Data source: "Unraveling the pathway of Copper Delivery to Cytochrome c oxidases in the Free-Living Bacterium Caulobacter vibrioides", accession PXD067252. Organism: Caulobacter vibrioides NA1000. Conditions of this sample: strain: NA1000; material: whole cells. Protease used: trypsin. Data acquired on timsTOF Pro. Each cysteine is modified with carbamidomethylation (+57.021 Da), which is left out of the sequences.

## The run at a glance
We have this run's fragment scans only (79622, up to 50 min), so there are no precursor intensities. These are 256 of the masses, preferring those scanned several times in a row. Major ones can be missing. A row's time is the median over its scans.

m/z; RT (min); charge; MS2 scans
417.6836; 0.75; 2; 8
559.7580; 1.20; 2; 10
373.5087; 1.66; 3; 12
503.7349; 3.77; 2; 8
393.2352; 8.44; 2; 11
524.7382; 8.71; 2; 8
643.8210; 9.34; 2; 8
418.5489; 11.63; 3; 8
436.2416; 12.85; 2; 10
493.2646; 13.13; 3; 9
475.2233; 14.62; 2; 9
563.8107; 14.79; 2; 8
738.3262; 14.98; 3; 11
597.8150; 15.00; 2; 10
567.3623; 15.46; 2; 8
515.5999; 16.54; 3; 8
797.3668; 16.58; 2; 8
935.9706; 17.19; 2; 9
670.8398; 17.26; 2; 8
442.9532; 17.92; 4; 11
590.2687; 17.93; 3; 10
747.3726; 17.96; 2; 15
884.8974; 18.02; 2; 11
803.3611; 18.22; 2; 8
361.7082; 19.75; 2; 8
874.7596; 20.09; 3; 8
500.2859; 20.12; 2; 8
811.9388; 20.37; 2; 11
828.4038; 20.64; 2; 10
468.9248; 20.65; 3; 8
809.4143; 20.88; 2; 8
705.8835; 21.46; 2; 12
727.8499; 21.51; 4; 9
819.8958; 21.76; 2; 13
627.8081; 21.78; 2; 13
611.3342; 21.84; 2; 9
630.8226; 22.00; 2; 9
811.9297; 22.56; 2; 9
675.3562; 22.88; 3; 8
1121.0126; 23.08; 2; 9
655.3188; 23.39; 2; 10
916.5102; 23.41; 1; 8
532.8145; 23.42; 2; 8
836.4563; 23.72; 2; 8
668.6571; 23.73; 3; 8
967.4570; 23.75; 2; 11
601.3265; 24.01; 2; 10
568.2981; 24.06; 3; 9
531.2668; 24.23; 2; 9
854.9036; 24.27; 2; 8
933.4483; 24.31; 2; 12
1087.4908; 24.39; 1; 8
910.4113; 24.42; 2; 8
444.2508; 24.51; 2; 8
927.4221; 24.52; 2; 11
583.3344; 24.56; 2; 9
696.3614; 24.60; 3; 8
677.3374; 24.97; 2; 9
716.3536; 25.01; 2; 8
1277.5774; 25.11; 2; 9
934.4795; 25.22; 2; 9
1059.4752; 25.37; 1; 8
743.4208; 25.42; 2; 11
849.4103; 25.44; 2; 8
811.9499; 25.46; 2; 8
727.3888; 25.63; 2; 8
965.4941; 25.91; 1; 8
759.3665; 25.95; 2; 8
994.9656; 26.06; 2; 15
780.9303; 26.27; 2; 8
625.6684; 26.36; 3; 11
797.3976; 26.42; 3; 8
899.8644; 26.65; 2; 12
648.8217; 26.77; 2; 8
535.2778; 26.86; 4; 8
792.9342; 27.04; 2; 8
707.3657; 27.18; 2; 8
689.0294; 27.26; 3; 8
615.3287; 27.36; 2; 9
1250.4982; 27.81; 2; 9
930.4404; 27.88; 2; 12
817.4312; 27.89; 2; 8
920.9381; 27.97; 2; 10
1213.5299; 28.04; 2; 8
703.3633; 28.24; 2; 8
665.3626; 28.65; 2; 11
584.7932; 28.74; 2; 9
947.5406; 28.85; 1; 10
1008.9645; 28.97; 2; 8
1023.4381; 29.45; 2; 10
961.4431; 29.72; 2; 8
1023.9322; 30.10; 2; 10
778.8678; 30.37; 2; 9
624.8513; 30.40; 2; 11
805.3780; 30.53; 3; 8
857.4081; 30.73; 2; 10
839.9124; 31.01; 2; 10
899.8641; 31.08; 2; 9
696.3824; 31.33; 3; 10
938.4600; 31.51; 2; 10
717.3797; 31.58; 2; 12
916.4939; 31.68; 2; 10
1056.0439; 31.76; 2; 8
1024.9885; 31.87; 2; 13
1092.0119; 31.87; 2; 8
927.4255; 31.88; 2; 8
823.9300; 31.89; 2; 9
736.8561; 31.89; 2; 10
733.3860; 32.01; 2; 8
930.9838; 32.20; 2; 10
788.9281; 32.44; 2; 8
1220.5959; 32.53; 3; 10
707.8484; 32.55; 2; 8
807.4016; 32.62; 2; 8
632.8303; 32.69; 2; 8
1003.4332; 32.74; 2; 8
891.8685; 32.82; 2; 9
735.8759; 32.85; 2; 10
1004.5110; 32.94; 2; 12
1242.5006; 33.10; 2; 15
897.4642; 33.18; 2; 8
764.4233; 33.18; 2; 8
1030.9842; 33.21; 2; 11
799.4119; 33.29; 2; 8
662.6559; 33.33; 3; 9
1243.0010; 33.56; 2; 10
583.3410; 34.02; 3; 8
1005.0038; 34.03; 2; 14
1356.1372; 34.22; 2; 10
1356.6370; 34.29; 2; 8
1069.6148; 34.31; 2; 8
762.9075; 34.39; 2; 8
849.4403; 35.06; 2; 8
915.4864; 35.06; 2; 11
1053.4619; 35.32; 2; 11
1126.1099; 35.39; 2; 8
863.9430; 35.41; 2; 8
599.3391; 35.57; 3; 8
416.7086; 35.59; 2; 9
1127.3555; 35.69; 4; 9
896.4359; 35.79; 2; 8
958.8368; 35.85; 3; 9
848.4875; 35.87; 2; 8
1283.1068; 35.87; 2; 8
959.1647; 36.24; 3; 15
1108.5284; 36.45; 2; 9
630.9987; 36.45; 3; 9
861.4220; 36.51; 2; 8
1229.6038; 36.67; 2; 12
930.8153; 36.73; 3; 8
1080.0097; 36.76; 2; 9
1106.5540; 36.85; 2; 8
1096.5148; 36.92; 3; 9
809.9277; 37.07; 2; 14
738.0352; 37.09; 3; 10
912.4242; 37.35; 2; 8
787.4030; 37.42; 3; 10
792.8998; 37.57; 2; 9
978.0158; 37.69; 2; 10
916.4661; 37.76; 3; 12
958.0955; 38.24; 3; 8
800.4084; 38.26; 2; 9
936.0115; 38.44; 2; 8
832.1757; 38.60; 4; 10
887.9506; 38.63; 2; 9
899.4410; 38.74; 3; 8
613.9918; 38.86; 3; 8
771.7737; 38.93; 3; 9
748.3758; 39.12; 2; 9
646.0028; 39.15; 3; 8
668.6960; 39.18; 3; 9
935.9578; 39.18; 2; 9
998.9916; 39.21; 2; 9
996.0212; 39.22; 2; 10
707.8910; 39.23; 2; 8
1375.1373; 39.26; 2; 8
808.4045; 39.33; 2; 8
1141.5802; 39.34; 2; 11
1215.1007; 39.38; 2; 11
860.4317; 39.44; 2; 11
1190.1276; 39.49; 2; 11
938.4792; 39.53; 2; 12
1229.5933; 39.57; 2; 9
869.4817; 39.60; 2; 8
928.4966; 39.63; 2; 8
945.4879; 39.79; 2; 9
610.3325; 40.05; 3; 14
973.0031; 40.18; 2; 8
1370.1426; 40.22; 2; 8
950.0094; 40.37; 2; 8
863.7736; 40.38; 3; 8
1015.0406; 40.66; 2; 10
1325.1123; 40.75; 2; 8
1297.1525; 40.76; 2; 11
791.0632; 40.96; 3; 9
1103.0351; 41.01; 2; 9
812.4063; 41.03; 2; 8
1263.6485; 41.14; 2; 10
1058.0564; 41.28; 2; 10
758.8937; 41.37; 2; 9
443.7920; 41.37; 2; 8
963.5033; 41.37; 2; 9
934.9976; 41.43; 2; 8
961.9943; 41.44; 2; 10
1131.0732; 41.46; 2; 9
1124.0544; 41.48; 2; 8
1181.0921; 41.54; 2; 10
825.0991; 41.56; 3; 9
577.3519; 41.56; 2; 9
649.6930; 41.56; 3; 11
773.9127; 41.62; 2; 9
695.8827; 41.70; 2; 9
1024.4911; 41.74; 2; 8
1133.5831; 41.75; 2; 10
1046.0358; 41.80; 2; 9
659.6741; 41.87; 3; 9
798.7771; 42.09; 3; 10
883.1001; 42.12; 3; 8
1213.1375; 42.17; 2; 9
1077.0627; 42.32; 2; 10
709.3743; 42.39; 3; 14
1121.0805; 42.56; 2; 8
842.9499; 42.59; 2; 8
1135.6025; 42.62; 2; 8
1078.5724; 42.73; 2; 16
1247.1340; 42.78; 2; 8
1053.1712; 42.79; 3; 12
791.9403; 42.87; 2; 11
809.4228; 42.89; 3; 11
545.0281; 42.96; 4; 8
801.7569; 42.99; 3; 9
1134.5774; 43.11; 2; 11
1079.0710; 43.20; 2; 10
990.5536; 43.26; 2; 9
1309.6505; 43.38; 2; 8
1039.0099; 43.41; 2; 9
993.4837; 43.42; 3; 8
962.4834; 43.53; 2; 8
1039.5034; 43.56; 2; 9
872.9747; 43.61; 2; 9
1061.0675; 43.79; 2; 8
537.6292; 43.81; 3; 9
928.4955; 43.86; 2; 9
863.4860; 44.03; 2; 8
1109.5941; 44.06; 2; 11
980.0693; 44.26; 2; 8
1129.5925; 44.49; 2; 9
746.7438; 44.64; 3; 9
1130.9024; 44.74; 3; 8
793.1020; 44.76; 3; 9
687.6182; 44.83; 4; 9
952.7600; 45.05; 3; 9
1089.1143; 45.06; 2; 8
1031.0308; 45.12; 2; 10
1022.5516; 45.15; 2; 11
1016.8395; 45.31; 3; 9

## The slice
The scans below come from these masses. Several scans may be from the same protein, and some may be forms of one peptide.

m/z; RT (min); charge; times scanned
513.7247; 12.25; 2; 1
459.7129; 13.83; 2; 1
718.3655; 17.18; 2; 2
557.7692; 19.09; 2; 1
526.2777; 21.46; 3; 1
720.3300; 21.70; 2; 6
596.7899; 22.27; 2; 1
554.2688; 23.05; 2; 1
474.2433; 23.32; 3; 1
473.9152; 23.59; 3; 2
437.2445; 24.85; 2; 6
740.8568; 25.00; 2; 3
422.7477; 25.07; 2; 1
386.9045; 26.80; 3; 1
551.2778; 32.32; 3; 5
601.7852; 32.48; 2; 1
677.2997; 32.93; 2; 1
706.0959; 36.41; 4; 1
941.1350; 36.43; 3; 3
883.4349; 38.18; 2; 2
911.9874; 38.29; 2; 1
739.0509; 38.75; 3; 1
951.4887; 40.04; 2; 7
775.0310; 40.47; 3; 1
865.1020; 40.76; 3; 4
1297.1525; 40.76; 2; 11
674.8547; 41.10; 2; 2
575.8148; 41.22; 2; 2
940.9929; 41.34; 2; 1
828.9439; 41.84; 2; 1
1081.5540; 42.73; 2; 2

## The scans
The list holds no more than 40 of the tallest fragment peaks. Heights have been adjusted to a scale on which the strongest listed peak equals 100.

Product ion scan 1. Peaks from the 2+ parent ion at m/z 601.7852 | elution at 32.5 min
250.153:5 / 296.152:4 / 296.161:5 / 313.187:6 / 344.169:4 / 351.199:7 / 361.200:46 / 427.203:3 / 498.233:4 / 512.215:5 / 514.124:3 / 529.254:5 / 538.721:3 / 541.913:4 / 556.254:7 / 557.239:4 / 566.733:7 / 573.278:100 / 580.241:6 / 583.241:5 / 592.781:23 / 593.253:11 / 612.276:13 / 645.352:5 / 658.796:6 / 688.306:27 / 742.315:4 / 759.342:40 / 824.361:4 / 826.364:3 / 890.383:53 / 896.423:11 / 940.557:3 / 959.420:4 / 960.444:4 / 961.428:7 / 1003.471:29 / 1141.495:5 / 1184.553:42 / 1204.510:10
Annotation:
361.20: y2
573.28: y4
688.31: y5
759.34: y6
890.38: y7
1003.47: y8
313.19: b3
344.17: y2-NH3
556.25: y4-NH3
742.32: y6-NH3
296.16: b3-NH3
427.20: b4-NH3
612.28: b6-H2O
824.36: b8-H2O
592.78: precursor-H2O^2
Top hit: QAIMADPDWR (99%)
Source protein: Homoserine O-acetyltransferase (metXA, B8GZZ0)

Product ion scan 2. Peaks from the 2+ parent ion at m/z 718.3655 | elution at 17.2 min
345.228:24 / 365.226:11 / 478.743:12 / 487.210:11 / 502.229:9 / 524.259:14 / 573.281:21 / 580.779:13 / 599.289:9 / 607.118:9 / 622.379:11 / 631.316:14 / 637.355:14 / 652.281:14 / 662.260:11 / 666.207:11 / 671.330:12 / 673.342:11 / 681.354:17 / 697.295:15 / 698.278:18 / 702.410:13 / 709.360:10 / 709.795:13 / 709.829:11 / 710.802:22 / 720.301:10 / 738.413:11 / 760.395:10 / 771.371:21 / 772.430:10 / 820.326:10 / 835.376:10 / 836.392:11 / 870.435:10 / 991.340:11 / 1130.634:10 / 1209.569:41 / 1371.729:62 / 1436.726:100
Annotation:
835.38: y6
365.23: b3
702.41: b6
631.32: b10^2
573.28: y4-CH4SO
709.36: precursor-H2O^2
Top hit: VKHHVTPM[Oxidation]EWR (90%)
Source protein: Quinolinate synthase (nadA, B8H2F3)

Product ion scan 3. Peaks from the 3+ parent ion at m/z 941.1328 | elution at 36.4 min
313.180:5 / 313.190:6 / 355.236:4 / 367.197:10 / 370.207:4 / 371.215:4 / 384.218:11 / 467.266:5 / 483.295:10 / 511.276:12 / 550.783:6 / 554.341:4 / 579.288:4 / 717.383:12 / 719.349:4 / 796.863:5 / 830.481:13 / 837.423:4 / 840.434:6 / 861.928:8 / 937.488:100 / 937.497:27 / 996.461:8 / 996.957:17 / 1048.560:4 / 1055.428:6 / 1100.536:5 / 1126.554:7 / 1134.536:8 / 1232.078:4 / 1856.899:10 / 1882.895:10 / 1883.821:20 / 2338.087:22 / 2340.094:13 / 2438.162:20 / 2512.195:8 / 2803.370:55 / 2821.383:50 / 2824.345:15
Annotation:
511.28: y5
840.43: y8
937.49: y9
1100.54: y10
550.78: y10^2
579.29: y11^2
996.46: y18^2
1134.54: y20^2
2438.16: y22
313.19: b3
483.30: b5
717.38: b7
830.48: b8
367.20: b4-NH3
2821.38: precursor
355.24: int. ALAV
996.96: y18^2 13C
Top hit: QALAVAYLPKDEDSYGYPSLEGAHAR (90%)
Source protein: Glycosyltransferase (CCNA_01065, A0A0H3C5G2)

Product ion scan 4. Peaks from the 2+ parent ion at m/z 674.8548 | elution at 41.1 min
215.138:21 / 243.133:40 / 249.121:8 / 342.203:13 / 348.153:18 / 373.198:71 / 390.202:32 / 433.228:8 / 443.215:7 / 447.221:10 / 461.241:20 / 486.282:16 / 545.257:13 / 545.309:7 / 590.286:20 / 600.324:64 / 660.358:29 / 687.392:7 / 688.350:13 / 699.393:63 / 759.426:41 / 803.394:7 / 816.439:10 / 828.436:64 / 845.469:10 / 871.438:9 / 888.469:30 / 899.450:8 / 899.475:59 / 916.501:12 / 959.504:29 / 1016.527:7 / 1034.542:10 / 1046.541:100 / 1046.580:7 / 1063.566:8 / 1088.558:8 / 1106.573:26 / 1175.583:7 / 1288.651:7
Annotation: none made
Top hit: unknown

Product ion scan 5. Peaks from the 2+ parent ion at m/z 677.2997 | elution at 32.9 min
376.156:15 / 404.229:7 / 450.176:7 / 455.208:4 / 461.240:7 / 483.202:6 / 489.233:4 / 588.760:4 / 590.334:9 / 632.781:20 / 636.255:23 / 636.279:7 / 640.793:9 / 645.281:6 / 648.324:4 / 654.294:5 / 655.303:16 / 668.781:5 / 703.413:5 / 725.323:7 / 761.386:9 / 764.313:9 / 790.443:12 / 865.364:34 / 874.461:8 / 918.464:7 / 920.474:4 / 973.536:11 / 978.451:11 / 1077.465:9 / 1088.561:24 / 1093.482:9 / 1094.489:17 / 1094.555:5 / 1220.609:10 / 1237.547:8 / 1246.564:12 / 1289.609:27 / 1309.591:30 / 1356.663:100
Annotation:
450.18: y3
636.26: y4
764.31: y5
865.36: y6
978.45: y7
1093.48: y8
376.16: b3
489.23: b4
461.24: a4
668.78: precursor-NH3^2
Top hit: LM[Oxidation]DLTQWCDR (99%)
Source protein: Glycosyltransferase (CCNA_01065, A0A0H3C5G2)

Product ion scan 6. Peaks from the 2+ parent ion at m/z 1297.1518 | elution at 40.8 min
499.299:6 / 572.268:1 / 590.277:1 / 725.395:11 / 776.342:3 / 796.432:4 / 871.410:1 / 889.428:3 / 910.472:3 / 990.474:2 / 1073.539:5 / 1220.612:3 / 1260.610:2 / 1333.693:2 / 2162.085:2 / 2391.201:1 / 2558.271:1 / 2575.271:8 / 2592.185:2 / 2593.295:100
Annotation:
499.30: y4
725.40: y6
796.43: y7
910.47: y8
1073.54: y9
1220.61: y10
1333.69: y11
2162.09: y20
2391.20: y22
590.28: b6
776.34: b8
889.43: b9
990.47: b10
1260.61: b13
572.27: b6-H2O
871.41: b9-H2O
2593.30: precursor
Top hit: TTTQSAGEITGNVLFYNAPEPLNR (99%)
Source protein: SapC surface layer protein (CCNA_00215, A0A0H3C4Q7)

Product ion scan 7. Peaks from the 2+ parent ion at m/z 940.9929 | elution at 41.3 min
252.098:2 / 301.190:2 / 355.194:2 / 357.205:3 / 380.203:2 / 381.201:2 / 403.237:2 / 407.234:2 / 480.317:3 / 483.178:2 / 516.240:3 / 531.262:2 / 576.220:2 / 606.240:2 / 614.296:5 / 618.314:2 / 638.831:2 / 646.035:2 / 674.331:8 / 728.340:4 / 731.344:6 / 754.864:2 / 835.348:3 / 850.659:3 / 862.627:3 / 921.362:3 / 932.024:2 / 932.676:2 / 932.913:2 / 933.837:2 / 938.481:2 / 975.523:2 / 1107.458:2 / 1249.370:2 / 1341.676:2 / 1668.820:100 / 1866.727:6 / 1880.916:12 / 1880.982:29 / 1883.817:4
Annotation:
674.33: y6
731.34: y7
1668.82: y16
480.32: b5
1880.98: precursor
614.30: int. PGLSCV
Top hit: IVPGLSCVNPLGGPDVMR (60%)
Source protein: 2-dehydro-3-deoxygalactonokinase (CCNA_00826, A0A0H3C6M3), if the peptide is right

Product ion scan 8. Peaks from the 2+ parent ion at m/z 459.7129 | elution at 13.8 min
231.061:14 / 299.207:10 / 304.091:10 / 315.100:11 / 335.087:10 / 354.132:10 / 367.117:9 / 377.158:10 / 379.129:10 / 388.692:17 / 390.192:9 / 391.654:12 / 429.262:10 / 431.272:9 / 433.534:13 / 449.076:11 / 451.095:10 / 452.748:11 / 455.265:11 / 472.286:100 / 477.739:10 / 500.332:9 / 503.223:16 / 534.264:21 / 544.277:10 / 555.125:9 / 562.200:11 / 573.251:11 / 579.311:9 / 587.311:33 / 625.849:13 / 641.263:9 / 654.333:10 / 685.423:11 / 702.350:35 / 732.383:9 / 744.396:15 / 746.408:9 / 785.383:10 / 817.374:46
Annotation:
472.29: y4
587.31: y5
702.35: y6
817.37: y7
455.27: y4-NH3
Top hit: TDDDPTVR (99%)
Source protein: Ribonuclease P protein component (rnpA, B8H1E9)

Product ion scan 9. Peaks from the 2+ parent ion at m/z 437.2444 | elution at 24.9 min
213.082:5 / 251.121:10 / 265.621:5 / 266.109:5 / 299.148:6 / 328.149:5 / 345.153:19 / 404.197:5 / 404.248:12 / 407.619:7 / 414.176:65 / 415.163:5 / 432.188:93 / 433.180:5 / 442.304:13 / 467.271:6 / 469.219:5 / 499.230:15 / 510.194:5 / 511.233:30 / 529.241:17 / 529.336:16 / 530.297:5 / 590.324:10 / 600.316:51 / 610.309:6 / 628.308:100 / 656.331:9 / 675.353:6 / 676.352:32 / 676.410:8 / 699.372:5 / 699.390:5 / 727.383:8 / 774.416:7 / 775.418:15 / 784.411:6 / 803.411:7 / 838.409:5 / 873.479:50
Annotation: none made
Top hit: none found

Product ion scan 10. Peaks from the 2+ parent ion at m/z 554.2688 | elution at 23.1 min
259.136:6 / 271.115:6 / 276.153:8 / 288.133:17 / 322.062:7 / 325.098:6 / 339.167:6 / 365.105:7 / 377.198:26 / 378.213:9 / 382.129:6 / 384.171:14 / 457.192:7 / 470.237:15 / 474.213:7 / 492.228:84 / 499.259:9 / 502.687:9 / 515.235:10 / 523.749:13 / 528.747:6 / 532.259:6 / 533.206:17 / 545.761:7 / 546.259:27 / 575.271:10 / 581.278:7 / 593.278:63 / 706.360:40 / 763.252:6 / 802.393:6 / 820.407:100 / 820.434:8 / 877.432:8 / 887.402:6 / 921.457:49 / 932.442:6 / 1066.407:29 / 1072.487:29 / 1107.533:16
Annotation: none made
Top hit: no reliable match

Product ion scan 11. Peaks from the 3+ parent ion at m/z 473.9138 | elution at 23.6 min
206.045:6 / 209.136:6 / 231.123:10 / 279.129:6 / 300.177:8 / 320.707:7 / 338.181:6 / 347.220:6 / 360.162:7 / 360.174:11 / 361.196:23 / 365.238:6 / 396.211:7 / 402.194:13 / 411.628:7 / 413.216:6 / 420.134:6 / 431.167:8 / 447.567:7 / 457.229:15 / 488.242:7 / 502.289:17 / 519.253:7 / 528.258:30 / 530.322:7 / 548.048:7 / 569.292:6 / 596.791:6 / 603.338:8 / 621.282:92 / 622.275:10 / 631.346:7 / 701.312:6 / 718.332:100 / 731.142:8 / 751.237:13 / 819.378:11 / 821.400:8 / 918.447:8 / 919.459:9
Annotation:
361.20: y2
621.28: y4
718.33: y5
819.38: y6
918.45: y7
528.26: y8^2
596.79: y9^2
502.29: b4
701.31: y5-NH3
519.25: y8-H2O^2
347.22: b3-H2O
338.18: int. HVT
Top hit: VKHHVTPMEWR (99%)
Source protein: Quinolinate synthase (nadA, B8H2F3)

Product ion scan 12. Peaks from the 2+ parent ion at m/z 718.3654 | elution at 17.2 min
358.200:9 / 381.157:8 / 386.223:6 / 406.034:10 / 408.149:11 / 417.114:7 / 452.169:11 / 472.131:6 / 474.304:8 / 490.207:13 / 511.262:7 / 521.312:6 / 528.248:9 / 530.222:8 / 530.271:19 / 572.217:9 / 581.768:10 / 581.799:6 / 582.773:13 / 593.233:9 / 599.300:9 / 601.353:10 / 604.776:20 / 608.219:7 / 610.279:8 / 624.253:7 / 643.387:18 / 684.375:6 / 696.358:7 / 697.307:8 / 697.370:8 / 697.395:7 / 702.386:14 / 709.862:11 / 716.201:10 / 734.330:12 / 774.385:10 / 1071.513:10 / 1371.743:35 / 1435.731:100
Annotation:
734.33: y5
1071.51: y8
604.78: y9^2
601.35: b5
709.86: precursor-NH3^2
1435.73: precursor
Top hit: VKHHVTPM[Oxidation]EWR (90%)
Source protein: Quinolinate synthase (nadA, B8H2F3)

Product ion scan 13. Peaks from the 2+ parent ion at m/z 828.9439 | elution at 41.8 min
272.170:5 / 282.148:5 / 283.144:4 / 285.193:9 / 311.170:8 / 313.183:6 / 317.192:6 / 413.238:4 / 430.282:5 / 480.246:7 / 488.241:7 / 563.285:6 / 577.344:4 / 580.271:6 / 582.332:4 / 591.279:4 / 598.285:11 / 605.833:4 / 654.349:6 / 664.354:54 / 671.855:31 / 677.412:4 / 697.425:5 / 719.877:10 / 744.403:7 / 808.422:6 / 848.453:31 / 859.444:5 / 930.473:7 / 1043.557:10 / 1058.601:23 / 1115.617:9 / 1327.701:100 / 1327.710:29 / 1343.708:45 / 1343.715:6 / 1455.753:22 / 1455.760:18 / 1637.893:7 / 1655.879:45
Annotation: none made
Top hit: unassigned

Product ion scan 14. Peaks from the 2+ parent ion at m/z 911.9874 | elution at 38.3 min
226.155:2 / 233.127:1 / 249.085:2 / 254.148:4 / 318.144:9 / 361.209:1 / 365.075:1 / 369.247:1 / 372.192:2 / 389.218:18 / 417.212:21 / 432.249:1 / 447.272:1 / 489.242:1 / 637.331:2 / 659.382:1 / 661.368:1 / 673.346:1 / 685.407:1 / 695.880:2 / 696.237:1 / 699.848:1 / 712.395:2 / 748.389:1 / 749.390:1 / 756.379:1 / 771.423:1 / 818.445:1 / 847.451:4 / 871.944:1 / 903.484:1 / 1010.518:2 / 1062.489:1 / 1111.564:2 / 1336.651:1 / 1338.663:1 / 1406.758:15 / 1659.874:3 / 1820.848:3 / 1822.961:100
Annotation:
361.21: y3
432.25: y4
748.39: y7
847.45: y8
1010.52: y9
1111.56: y10
1406.76: y13
1659.87: y16
318.14: b3
417.21: b4
712.40: b7
233.13: a2
389.22: a4
903.48: precursor-NH3^2
1822.96: precursor
254.15: int. PGV
659.38: int. PVVTYV
Top hit: YPGVPVVTYVNTTADVK (99%)
Source protein: Quinolinate synthase (nadA, B8H2F3)

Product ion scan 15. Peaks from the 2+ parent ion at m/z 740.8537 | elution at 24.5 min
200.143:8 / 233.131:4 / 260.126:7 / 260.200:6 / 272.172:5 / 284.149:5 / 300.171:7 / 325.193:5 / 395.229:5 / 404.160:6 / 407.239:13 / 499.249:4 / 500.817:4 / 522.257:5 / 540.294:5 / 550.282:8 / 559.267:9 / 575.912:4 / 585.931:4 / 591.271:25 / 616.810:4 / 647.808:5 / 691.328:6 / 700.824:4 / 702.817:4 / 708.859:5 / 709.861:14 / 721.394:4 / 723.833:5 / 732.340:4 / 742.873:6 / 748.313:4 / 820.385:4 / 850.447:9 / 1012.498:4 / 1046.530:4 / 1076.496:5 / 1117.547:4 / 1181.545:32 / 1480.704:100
Annotation:
260.20: y2
407.24: y3
522.26: y4
721.39: y6
850.45: y7
1181.55: y10
591.27: y10^2
647.81: y11^2
300.17: b2
1076.50: y9-H2O
1117.55: y10-CH4SO
272.17: a2
708.86: precursor-CH4SO^2
732.34: precursor-NH3^2
1480.70: precursor
Top hit: WISEDEKADM[Oxidation]LK (99%)
Source protein: Glycosyltransferase (CCNA_01065, A0A0H3C5G2)

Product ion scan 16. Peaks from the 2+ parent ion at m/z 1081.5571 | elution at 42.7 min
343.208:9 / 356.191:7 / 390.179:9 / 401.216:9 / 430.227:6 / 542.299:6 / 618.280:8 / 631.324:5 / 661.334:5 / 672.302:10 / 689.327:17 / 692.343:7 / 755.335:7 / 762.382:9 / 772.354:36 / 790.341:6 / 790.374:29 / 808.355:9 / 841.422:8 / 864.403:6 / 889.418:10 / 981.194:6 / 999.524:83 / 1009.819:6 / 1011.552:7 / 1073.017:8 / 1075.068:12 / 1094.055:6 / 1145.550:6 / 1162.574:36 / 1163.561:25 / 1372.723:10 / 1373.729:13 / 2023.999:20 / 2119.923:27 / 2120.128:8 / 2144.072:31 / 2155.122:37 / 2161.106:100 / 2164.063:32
Annotation:
401.22: y3
692.34: y5
999.52: y8
1162.57: y9
1372.72: y11
390.18: b4
618.28: b6
689.33: b7
790.37: b8
1163.56: b11
672.30: b7-NH3
772.35: b8-H2O
1145.55: b11-H2O
661.33: a7
762.38: a8
1073.02: precursor-NH3^2
1373.73: y11 13C
Top hit: AFNGLDATPLYPPIYQPER (90%)
Source protein: Glycosyltransferase (CCNA_01065, A0A0H3C5G2)

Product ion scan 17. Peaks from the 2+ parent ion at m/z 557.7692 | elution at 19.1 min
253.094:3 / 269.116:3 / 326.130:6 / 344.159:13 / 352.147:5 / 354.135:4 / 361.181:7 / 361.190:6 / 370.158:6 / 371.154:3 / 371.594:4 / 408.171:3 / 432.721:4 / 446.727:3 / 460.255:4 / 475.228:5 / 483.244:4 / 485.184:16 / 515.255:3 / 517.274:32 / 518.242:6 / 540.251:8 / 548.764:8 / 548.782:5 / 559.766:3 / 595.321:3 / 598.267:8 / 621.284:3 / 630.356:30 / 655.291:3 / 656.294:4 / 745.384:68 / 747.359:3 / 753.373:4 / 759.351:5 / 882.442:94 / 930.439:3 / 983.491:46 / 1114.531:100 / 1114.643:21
Annotation:
361.18: y3
460.26: y4
517.27: y5
630.36: y6
745.38: y7
882.44: y8
983.49: y9
370.16: b3
485.18: b4
598.27: b5
655.29: b6
344.16: y3-NH3
432.72: y8-H2O^2
483.24: y9-H2O^2
352.15: b3-H2O
548.76: precursor-H2O^2
1114.53: precursor
253.09: int. HD
Top hit: MTHDLGVADR (99%)
Source protein: Glycosyltransferase (CCNA_01065, A0A0H3C5G2)

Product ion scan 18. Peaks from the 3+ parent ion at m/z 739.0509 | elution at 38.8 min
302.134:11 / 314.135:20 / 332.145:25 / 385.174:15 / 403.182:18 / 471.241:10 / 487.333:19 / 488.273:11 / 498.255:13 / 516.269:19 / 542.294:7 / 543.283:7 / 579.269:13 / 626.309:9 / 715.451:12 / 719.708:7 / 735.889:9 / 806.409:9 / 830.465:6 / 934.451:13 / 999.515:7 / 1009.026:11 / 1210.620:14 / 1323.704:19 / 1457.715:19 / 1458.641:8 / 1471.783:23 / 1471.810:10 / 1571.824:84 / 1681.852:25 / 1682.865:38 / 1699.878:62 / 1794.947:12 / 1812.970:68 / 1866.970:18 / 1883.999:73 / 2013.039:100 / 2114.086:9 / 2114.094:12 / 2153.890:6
Annotation:
487.33: y4
715.45: y6
1210.62: y10
1323.70: y11
735.89: y12^2
1571.82: y13
1699.88: y14
1812.97: y15
1884.00: y16
2013.04: y17
2114.09: y18
332.15: b3
403.18: b4
516.27: b5
1682.87: y14-NH3
1794.95: y15-H2O
1866.97: y16-NH3
314.14: b3-H2O
385.17: b4-H2O
498.26: b5-H2O
626.31: b6-H2O
488.27: a5
302.13: int. TEA
Top hit: TTEALQTFINEHDLDALKR (99%)
Source protein: Transglutaminase-like enzyme (CCNA_01672, A0A0H3C8M8)

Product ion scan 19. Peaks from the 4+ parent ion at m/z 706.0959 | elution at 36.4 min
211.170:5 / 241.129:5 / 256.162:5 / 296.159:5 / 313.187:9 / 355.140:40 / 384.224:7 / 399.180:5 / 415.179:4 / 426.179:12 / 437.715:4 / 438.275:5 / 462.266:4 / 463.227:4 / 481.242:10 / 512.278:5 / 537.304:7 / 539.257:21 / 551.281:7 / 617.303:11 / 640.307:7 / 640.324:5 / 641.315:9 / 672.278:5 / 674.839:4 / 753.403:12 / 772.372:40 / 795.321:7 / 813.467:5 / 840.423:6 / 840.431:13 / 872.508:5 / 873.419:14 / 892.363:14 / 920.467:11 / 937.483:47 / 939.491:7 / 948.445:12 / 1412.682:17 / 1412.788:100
Same neutral mass as scan 3, in a different charge state and at about the same time. The peaks in common include scan 3's b3, y8 and y9.
Annotation:
753.40: y7
840.43: y8
937.48: y9
313.19: b3
384.22: b4
920.47: y9-NH3
296.16: b3-NH3
537.30: b6-NH3
672.28: int. PKDEDS
Top hit: QALAVAYLPKDEDSYGYPSLEGAHAR (60%)
Source protein: Glycosyltransferase (CCNA_01065, A0A0H3C5G2), if the peptide is right

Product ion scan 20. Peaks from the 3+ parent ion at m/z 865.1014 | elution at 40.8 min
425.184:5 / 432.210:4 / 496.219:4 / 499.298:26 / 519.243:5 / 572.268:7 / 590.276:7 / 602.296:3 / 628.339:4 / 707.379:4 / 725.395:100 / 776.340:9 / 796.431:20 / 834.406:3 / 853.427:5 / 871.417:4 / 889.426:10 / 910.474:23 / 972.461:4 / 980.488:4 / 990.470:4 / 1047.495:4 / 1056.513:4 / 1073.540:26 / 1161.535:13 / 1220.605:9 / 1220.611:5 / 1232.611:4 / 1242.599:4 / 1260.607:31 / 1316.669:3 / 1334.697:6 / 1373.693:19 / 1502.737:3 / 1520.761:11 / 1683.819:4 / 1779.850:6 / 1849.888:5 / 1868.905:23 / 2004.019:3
Same neutral mass as scan 6, in a different charge state and at about the same time. The peaks in common include that scan's b10, b13, y4, y6, y7, y8, y9 and y10.
Annotation:
499.30: y4
628.34: y5
725.40: y6
796.43: y7
910.47: y8
1073.54: y9
1220.61: y10
2004.02: y18
432.21: b4
519.24: b5
590.28: b6
776.34: b8
889.43: b9
990.47: b10
1047.50: b11
1161.54: b12
1260.61: b13
1373.69: b14
1520.76: b15
1683.82: b16
1868.91: b18
707.38: y6-H2O
1056.51: y9-NH3
602.30: y10-NH3^2
1316.67: y11-NH3
572.27: b6-H2O
871.42: b9-H2O
972.46: b10-H2O
1242.60: b13-H2O
1502.74: b15-H2O
1779.85: b17-H2O
1232.61: a13
425.18: int. FYN
496.22: int. FYNA
Top hit: TTTQSAGEITGNVLFYNAPEPLNR (99%)
Source protein: SapC surface layer protein (CCNA_00215, A0A0H3C4Q7)

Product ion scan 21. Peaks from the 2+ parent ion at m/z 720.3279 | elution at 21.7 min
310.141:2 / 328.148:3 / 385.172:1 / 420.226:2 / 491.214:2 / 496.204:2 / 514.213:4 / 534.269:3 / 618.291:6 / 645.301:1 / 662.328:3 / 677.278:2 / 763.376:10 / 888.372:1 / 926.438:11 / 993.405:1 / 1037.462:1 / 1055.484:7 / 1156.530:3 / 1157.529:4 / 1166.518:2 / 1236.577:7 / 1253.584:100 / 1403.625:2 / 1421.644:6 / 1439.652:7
Annotation:
420.23: y3
534.27: y4
662.33: y5
763.38: y6
926.44: y7
1055.48: y8
1156.53: y9
1253.58: y10
385.17: b4
514.21: b5
677.28: b6
645.30: y5-NH3
1037.46: y8-H2O
618.29: y10-H2O^2
496.20: b5-H2O
888.37: b8-H2O
1439.65: precursor
310.14: int. EPT-H2O
328.15: int. EPT
491.21: int. PTEY
Top hit: GEPTEYTQNCIK (99%)
Source protein: SapC surface layer protein (CCNA_00215, A0A0H3C4Q7)

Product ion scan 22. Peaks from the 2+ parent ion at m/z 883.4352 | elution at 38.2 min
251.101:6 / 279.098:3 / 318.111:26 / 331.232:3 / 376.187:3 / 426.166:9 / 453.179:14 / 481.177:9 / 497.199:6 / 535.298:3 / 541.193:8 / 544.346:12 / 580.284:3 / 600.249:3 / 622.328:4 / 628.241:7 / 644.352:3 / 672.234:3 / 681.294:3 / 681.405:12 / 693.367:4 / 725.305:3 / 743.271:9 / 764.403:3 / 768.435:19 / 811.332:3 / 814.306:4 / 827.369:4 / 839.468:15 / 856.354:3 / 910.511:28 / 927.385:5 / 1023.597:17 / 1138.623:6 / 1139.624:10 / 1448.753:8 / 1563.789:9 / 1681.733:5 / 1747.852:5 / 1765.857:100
Annotation:
331.23: y3
544.35: y6
681.41: y7
768.44: y8
839.47: y9
910.51: y10
1023.60: y11
1138.62: y12
1448.75: y14
1563.79: y15
318.11: b3
481.18: b4
628.24: b5
743.27: b6
856.35: b7
927.39: b8
453.18: a4
600.25: a5
1765.86: precursor
251.10: int. DY-CO
279.10: int. DY
376.19: int. FDI
426.17: int. DYF
541.19: int. DYFD
Top hit: AMDYFDIAASHGGVLAK (99%)
Source protein: Homoserine O-acetyltransferase (metXA, B8GZZ0)

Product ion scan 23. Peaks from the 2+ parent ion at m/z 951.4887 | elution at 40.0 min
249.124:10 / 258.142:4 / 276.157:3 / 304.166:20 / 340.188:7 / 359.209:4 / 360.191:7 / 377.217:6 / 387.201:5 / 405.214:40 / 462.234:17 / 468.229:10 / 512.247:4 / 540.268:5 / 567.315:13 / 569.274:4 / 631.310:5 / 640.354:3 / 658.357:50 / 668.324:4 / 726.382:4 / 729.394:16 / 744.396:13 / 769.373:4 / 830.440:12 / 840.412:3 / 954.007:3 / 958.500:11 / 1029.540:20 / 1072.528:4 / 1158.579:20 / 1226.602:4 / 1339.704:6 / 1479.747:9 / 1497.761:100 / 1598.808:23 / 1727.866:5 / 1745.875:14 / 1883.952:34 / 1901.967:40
Annotation:
276.16: y2
462.23: y3
658.36: y5
729.39: y6
830.44: y7
958.50: y8
1029.54: y9
1158.58: y10
1497.76: y13
1598.81: y14
1745.88: y15
304.17: b3
405.21: b4
631.31: b6
744.40: b7
1072.53: b10
258.14: y2-H2O
1479.75: y13-H2O
1727.87: y15-H2O
387.20: b4-H2O
726.38: b7-H2O
1226.60: b12-H2O
377.22: a4
1901.97: precursor
249.12: int. FT
340.19: int. PEI
512.25: int. PVWE
540.27: int. PEIEA
668.32: int. PEIEAQ
Top hit: GVFTPEIEAQTAPVWEK (99%)
Source protein: Quinolinate synthase (nadA, B8H2F3)

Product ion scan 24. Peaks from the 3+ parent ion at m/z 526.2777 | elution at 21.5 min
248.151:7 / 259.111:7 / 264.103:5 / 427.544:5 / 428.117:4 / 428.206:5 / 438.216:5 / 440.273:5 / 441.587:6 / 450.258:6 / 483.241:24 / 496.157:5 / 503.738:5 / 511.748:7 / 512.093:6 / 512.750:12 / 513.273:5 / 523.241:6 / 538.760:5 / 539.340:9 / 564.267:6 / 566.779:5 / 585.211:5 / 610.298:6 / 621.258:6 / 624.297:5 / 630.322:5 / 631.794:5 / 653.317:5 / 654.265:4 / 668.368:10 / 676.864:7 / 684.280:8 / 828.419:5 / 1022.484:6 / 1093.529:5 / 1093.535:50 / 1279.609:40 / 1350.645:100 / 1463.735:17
Annotation:
440.27: y3
539.34: y4
828.42: y6
483.24: y7^2
1022.48: y8
511.75: y8^2
1093.53: y9
1279.61: y10
1350.65: y11
1463.74: y12
538.76: y9-NH3^2
631.79: y10-NH3^2
Top hit: IIAWAGHCEVHKR (99%)
Source protein: Quinolinate synthase (nadA, B8H2F3)

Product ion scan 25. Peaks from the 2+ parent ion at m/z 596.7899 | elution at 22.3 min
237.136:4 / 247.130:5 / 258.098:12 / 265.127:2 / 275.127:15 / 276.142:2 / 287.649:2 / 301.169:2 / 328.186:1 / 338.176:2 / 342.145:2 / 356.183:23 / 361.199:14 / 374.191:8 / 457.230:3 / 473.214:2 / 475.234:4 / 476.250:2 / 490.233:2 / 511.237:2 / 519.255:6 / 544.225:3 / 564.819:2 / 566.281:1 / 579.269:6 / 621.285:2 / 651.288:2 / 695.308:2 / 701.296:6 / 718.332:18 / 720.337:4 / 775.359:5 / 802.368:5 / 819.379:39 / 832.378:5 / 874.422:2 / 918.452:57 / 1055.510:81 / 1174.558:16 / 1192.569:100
Compared with scan 11, the neutral mass is about 227.15 Da lighter. The peaks in common include scan 11's y2, y4, y5, y6 and y7. Shifted by that mass: scan 11's b4 to 275.13 (b2 here).
Annotation:
361.20: y2
490.23: y3
621.29: y4
718.33: y5
819.38: y6
918.45: y7
1055.51: y8
275.13: b2
374.19: b3
475.23: b4
832.38: b7
473.21: y3-NH3
701.30: y5-NH3
802.37: y6-NH3
519.26: y8-H2O^2
356.18: b3-H2O
457.23: b4-H2O
247.13: a2
1192.57: precursor
237.14: int. HV
544.23: int. PMEW
Top hit: HHVTPMEWR (99%)
Source protein: Quinolinate synthase (nadA, B8H2F3)

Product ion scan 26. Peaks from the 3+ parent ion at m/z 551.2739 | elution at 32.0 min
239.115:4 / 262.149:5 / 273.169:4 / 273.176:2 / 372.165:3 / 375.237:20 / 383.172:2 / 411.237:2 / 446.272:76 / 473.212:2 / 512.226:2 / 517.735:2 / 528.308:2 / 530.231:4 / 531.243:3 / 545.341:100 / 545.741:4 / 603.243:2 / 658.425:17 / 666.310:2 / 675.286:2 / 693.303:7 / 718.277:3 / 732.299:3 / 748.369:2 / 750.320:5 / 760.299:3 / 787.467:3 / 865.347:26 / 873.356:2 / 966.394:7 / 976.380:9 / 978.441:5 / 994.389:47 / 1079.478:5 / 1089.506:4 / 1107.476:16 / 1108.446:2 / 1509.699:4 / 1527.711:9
Annotation:
262.15: y2
375.24: y3
446.27: y4
545.34: y5
273.18: y5^2
658.43: y6
787.47: y7
372.17: b3
473.21: b4
530.23: b5
693.30: b6
750.32: b7
865.35: b8
994.39: b9
1107.48: b10
528.31: y5-NH3
512.23: b5-H2O
675.29: b6-H2O
732.30: b7-H2O
976.38: b9-H2O
966.39: a9
1079.48: a10
239.12: int. HT
Top hit: FSHTGYGDEIVAISR (99%)
Source protein: Glycosyltransferase (CCNA_01065, A0A0H3C5G2)

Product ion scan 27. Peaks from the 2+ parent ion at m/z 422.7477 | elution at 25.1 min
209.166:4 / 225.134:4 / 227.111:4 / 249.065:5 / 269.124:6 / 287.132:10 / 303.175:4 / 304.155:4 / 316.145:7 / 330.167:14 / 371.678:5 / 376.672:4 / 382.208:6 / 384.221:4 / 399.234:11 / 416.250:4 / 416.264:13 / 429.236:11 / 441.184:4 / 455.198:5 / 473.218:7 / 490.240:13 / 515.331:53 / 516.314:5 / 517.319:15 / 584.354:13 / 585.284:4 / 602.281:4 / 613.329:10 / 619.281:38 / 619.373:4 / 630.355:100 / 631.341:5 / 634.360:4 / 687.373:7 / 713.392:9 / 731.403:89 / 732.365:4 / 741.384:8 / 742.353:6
Annotation:
303.18: y2
416.26: y3
515.33: y4
630.36: y5
731.40: y6
330.17: b3
429.24: b4
399.23: y3-NH3
613.33: y5-NH3
713.39: y6-H2O
Top hit: LTDVLQR (99%)
Source protein: Phosphoribosyl-ATP pyrophosphatase (hisE, B8GW16)

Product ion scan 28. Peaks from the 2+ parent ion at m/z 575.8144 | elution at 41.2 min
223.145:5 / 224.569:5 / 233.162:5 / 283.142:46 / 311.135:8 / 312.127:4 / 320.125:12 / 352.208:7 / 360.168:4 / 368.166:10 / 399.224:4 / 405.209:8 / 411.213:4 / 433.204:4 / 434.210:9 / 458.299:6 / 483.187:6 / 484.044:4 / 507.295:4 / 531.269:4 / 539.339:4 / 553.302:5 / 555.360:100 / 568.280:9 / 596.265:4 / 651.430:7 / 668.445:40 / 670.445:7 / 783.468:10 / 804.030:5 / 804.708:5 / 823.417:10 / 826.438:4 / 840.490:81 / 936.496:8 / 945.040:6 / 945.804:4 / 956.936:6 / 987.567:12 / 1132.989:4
Annotation:
555.36: y5
668.45: y6
783.47: y7
840.49: y8
987.57: y9
311.14: b2
368.17: b3
483.19: b4
596.27: b5
651.43: y6-NH3
283.14: a2
320.13: int. FGD
433.20: int. FGDL
Top hit: YFGDLPGLIR (99%)
Source protein: TetR-family transcriptional regulator (CCNA_02745, A0A0H3CBC7)

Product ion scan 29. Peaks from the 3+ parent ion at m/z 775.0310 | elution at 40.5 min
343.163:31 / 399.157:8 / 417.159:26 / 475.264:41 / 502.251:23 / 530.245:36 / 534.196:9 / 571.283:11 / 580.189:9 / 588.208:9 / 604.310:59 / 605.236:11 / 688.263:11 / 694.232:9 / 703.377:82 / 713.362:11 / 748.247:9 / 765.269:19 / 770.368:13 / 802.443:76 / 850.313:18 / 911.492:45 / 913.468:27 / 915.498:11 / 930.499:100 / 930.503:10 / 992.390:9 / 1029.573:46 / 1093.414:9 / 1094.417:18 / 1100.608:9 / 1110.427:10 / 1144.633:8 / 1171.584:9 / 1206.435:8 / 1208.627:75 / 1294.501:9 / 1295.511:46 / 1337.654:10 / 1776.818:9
Annotation:
475.26: y4
604.31: y5
703.38: y6
802.44: y7
930.50: y8
1029.57: y9
1100.61: y10
417.16: b4
530.25: b5
850.31: b7
1294.50: b12
913.47: y8-NH3
1776.82: y16-NH3
1206.44: b11-NH3
502.25: a5
Top hit: AETDICCTSANAVQVVEWAAK (99%)
Source protein: Quinolinate synthase (nadA, B8H2F3)

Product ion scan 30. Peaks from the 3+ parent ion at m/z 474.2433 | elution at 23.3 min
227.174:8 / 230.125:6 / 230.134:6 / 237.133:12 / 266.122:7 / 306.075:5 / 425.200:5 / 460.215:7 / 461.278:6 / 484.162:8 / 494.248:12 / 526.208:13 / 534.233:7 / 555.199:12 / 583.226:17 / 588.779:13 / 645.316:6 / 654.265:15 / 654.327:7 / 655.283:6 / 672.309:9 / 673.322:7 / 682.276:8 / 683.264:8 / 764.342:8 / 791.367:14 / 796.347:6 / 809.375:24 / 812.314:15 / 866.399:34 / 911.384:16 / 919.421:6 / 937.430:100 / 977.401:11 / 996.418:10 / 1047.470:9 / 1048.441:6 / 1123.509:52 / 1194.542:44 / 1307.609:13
Relative to scan 24, the neutral mass is about 156.10 Da lighter. Shifted by that mass: that scan's y6 to 672.31 (y5 here), y8 to 866.40 (y7 here), y9 to 937.43 (y8 here), y10 to 1123.51 (y9 here), y11 to 1194.54 (y10 here).
Annotation:
672.31: y5
809.38: y6
866.40: y7
937.43: y8
1123.51: y9
1194.54: y10
1307.61: y11
654.33: y11^2
227.17: b2
655.28: y5-NH3
791.37: y6-H2O
919.42: y8-H2O
460.22: y8-H2O^2
588.78: y10-H2O^2
645.32: y11-H2O^2
237.13: int. VH
266.12: int. AGH
484.16: int. GHCE
526.21: int. HCEV
Top hit: IIAWAGHCEVHK (99%)
Source protein: Quinolinate synthase (nadA, B8H2F3)

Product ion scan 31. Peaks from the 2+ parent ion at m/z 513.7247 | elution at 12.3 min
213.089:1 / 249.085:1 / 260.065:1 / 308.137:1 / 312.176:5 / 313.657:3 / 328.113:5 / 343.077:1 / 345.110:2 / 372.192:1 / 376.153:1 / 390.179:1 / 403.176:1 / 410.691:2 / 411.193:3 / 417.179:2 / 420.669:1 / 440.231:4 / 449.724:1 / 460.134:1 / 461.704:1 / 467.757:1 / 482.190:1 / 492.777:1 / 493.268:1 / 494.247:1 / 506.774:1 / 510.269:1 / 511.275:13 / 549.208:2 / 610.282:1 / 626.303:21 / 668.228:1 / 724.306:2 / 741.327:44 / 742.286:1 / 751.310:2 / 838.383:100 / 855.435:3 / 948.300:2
Annotation:
312.18: y2
440.23: y3
511.28: y4
626.30: y5
313.66: y5^2
741.33: y6
838.38: y7
493.27: y4-H2O
494.25: y4-NH3
724.31: y6-NH3
410.69: y7-H2O^2
213.09: int. PD
328.11: int. PDD
Top hit: GMPDDAQHR (99%)
Source protein: Glycosyltransferase (CCNA_01065, A0A0H3C5G2)

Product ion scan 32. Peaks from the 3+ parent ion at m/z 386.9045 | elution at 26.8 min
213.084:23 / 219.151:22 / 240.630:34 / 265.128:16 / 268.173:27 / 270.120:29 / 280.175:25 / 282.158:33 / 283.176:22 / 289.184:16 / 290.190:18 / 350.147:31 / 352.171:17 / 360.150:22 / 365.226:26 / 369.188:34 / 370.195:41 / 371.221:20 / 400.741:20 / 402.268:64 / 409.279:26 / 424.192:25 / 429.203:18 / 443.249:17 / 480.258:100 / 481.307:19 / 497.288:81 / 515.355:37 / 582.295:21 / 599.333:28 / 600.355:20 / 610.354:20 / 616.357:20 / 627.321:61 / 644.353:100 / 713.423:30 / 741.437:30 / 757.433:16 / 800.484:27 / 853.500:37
Annotation:
289.18: y3
402.27: y4
515.36: y5
497.29: b4
644.35: b5
757.43: b6
268.17: b2-NH3
365.23: b3-NH3
480.26: b4-NH3
240.63: b4-NH3^2
627.32: b5-NH3
853.50: b7-NH3
616.36: a5
213.08: int. PD
369.19: int. RPD
Top hit: KRPDFLLAAK (90%)
Source protein: Ribonuclease P protein component (rnpA, B8H1E9)

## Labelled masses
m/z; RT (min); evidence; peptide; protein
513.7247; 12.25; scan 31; GMPDDAQHR; Glycosyltransferase (A0A0H3C5G2)
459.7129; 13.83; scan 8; TDDDPTVR; rnpA
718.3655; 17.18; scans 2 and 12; VKHHVTPM[Oxidation]EWR; nadA
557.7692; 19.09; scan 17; MTHDLGVADR; Glycosyltransferase (A0A0H3C5G2)
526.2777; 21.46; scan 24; IIAWAGHCEVHKR; nadA
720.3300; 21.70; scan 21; GEPTEYTQNCIK; SapC surface layer protein (A0A0H3C4Q7)
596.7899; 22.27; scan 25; HHVTPMEWR; nadA
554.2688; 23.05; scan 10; no label; -
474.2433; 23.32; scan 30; IIAWAGHCEVHK; nadA
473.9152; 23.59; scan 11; VKHHVTPMEWR; nadA
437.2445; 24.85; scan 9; no label; -
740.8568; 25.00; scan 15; WISEDEKADM[Oxidation]LK; Glycosyltransferase (A0A0H3C5G2)
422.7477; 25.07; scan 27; LTDVLQR; hisE
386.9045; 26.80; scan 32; KRPDFLLAAK; rnpA
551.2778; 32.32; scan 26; FSHTGYGDEIVAISR; Glycosyltransferase (A0A0H3C5G2)
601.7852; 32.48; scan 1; QAIMADPDWR; metXA
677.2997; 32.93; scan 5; LM[Oxidation]DLTQWCDR; Glycosyltransferase (A0A0H3C5G2)
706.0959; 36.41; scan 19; QALAVAYLPKDEDSYGYPSLEGAHAR (uncertain); Glycosyltransferase (A0A0H3C5G2), if the peptide is right
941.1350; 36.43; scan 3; QALAVAYLPKDEDSYGYPSLEGAHAR; Glycosyltransferase (A0A0H3C5G2)
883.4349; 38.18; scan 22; AMDYFDIAASHGGVLAK; metXA
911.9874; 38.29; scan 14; YPGVPVVTYVNTTADVK; nadA
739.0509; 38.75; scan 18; TTEALQTFINEHDLDALKR; Transglutaminase-like enzyme (A0A0H3C8M8)
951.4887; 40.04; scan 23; GVFTPEIEAQTAPVWEK; nadA
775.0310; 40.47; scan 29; AETDICCTSANAVQVVEWAAK; nadA
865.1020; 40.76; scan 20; TTTQSAGEITGNVLFYNAPEPLNR; SapC surface layer protein (A0A0H3C4Q7)
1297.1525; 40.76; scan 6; TTTQSAGEITGNVLFYNAPEPLNR; SapC surface layer protein (A0A0H3C4Q7)
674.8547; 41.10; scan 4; no label; -
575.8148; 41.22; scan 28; YFGDLPGLIR; TetR-family transcriptional regulator (A0A0H3CBC7)
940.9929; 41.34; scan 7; IVPGLSCVNPLGGPDVMR (uncertain); 2-dehydro-3-deoxygalactonokinase (A0A0H3C6M3), if the peptide is right
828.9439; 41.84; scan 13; no label; -
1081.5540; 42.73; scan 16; AFNGLDATPLYPPIYQPER; Glycosyltransferase (A0A0H3C5G2)

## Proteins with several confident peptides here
- Scans 1 and 22: 2 peptides of Homoserine O-acetyltransferase (metXA, B8GZZ0). These scans cover residues 197-206 and 287-303 of its 382 residues.
- Scans 2, 11, 12, 14, 23, 24, 25, 29 and 30: 7 peptides of Quinolinate synthase (nadA, B8H2F3). These scans cover residues 14-41, 145-182 and 209-221 of its 367 residues.
- Scans 3, 5, 15, 16, 17, 26 and 31: 7 peptides of Glycosyltransferase (CCNA_01065, A0A0H3C5G2). These scans cover residues 58-67, 104-112, 145-178, 219-228 and 235-272 of its 345 residues. Scan 19 may belong here too.
- Scans 6, 20 and 21: 2 peptides of SapC surface layer protein (CCNA_00215, A0A0H3C4Q7). These scans cover residues 2-25 and 144-155 of its 262 residues.
- Scans 8 and 32: 2 peptides of Ribonuclease P protein component (rnpA, B8H1E9). These scans cover residues 15-24 and 41-48 of its 149 residues.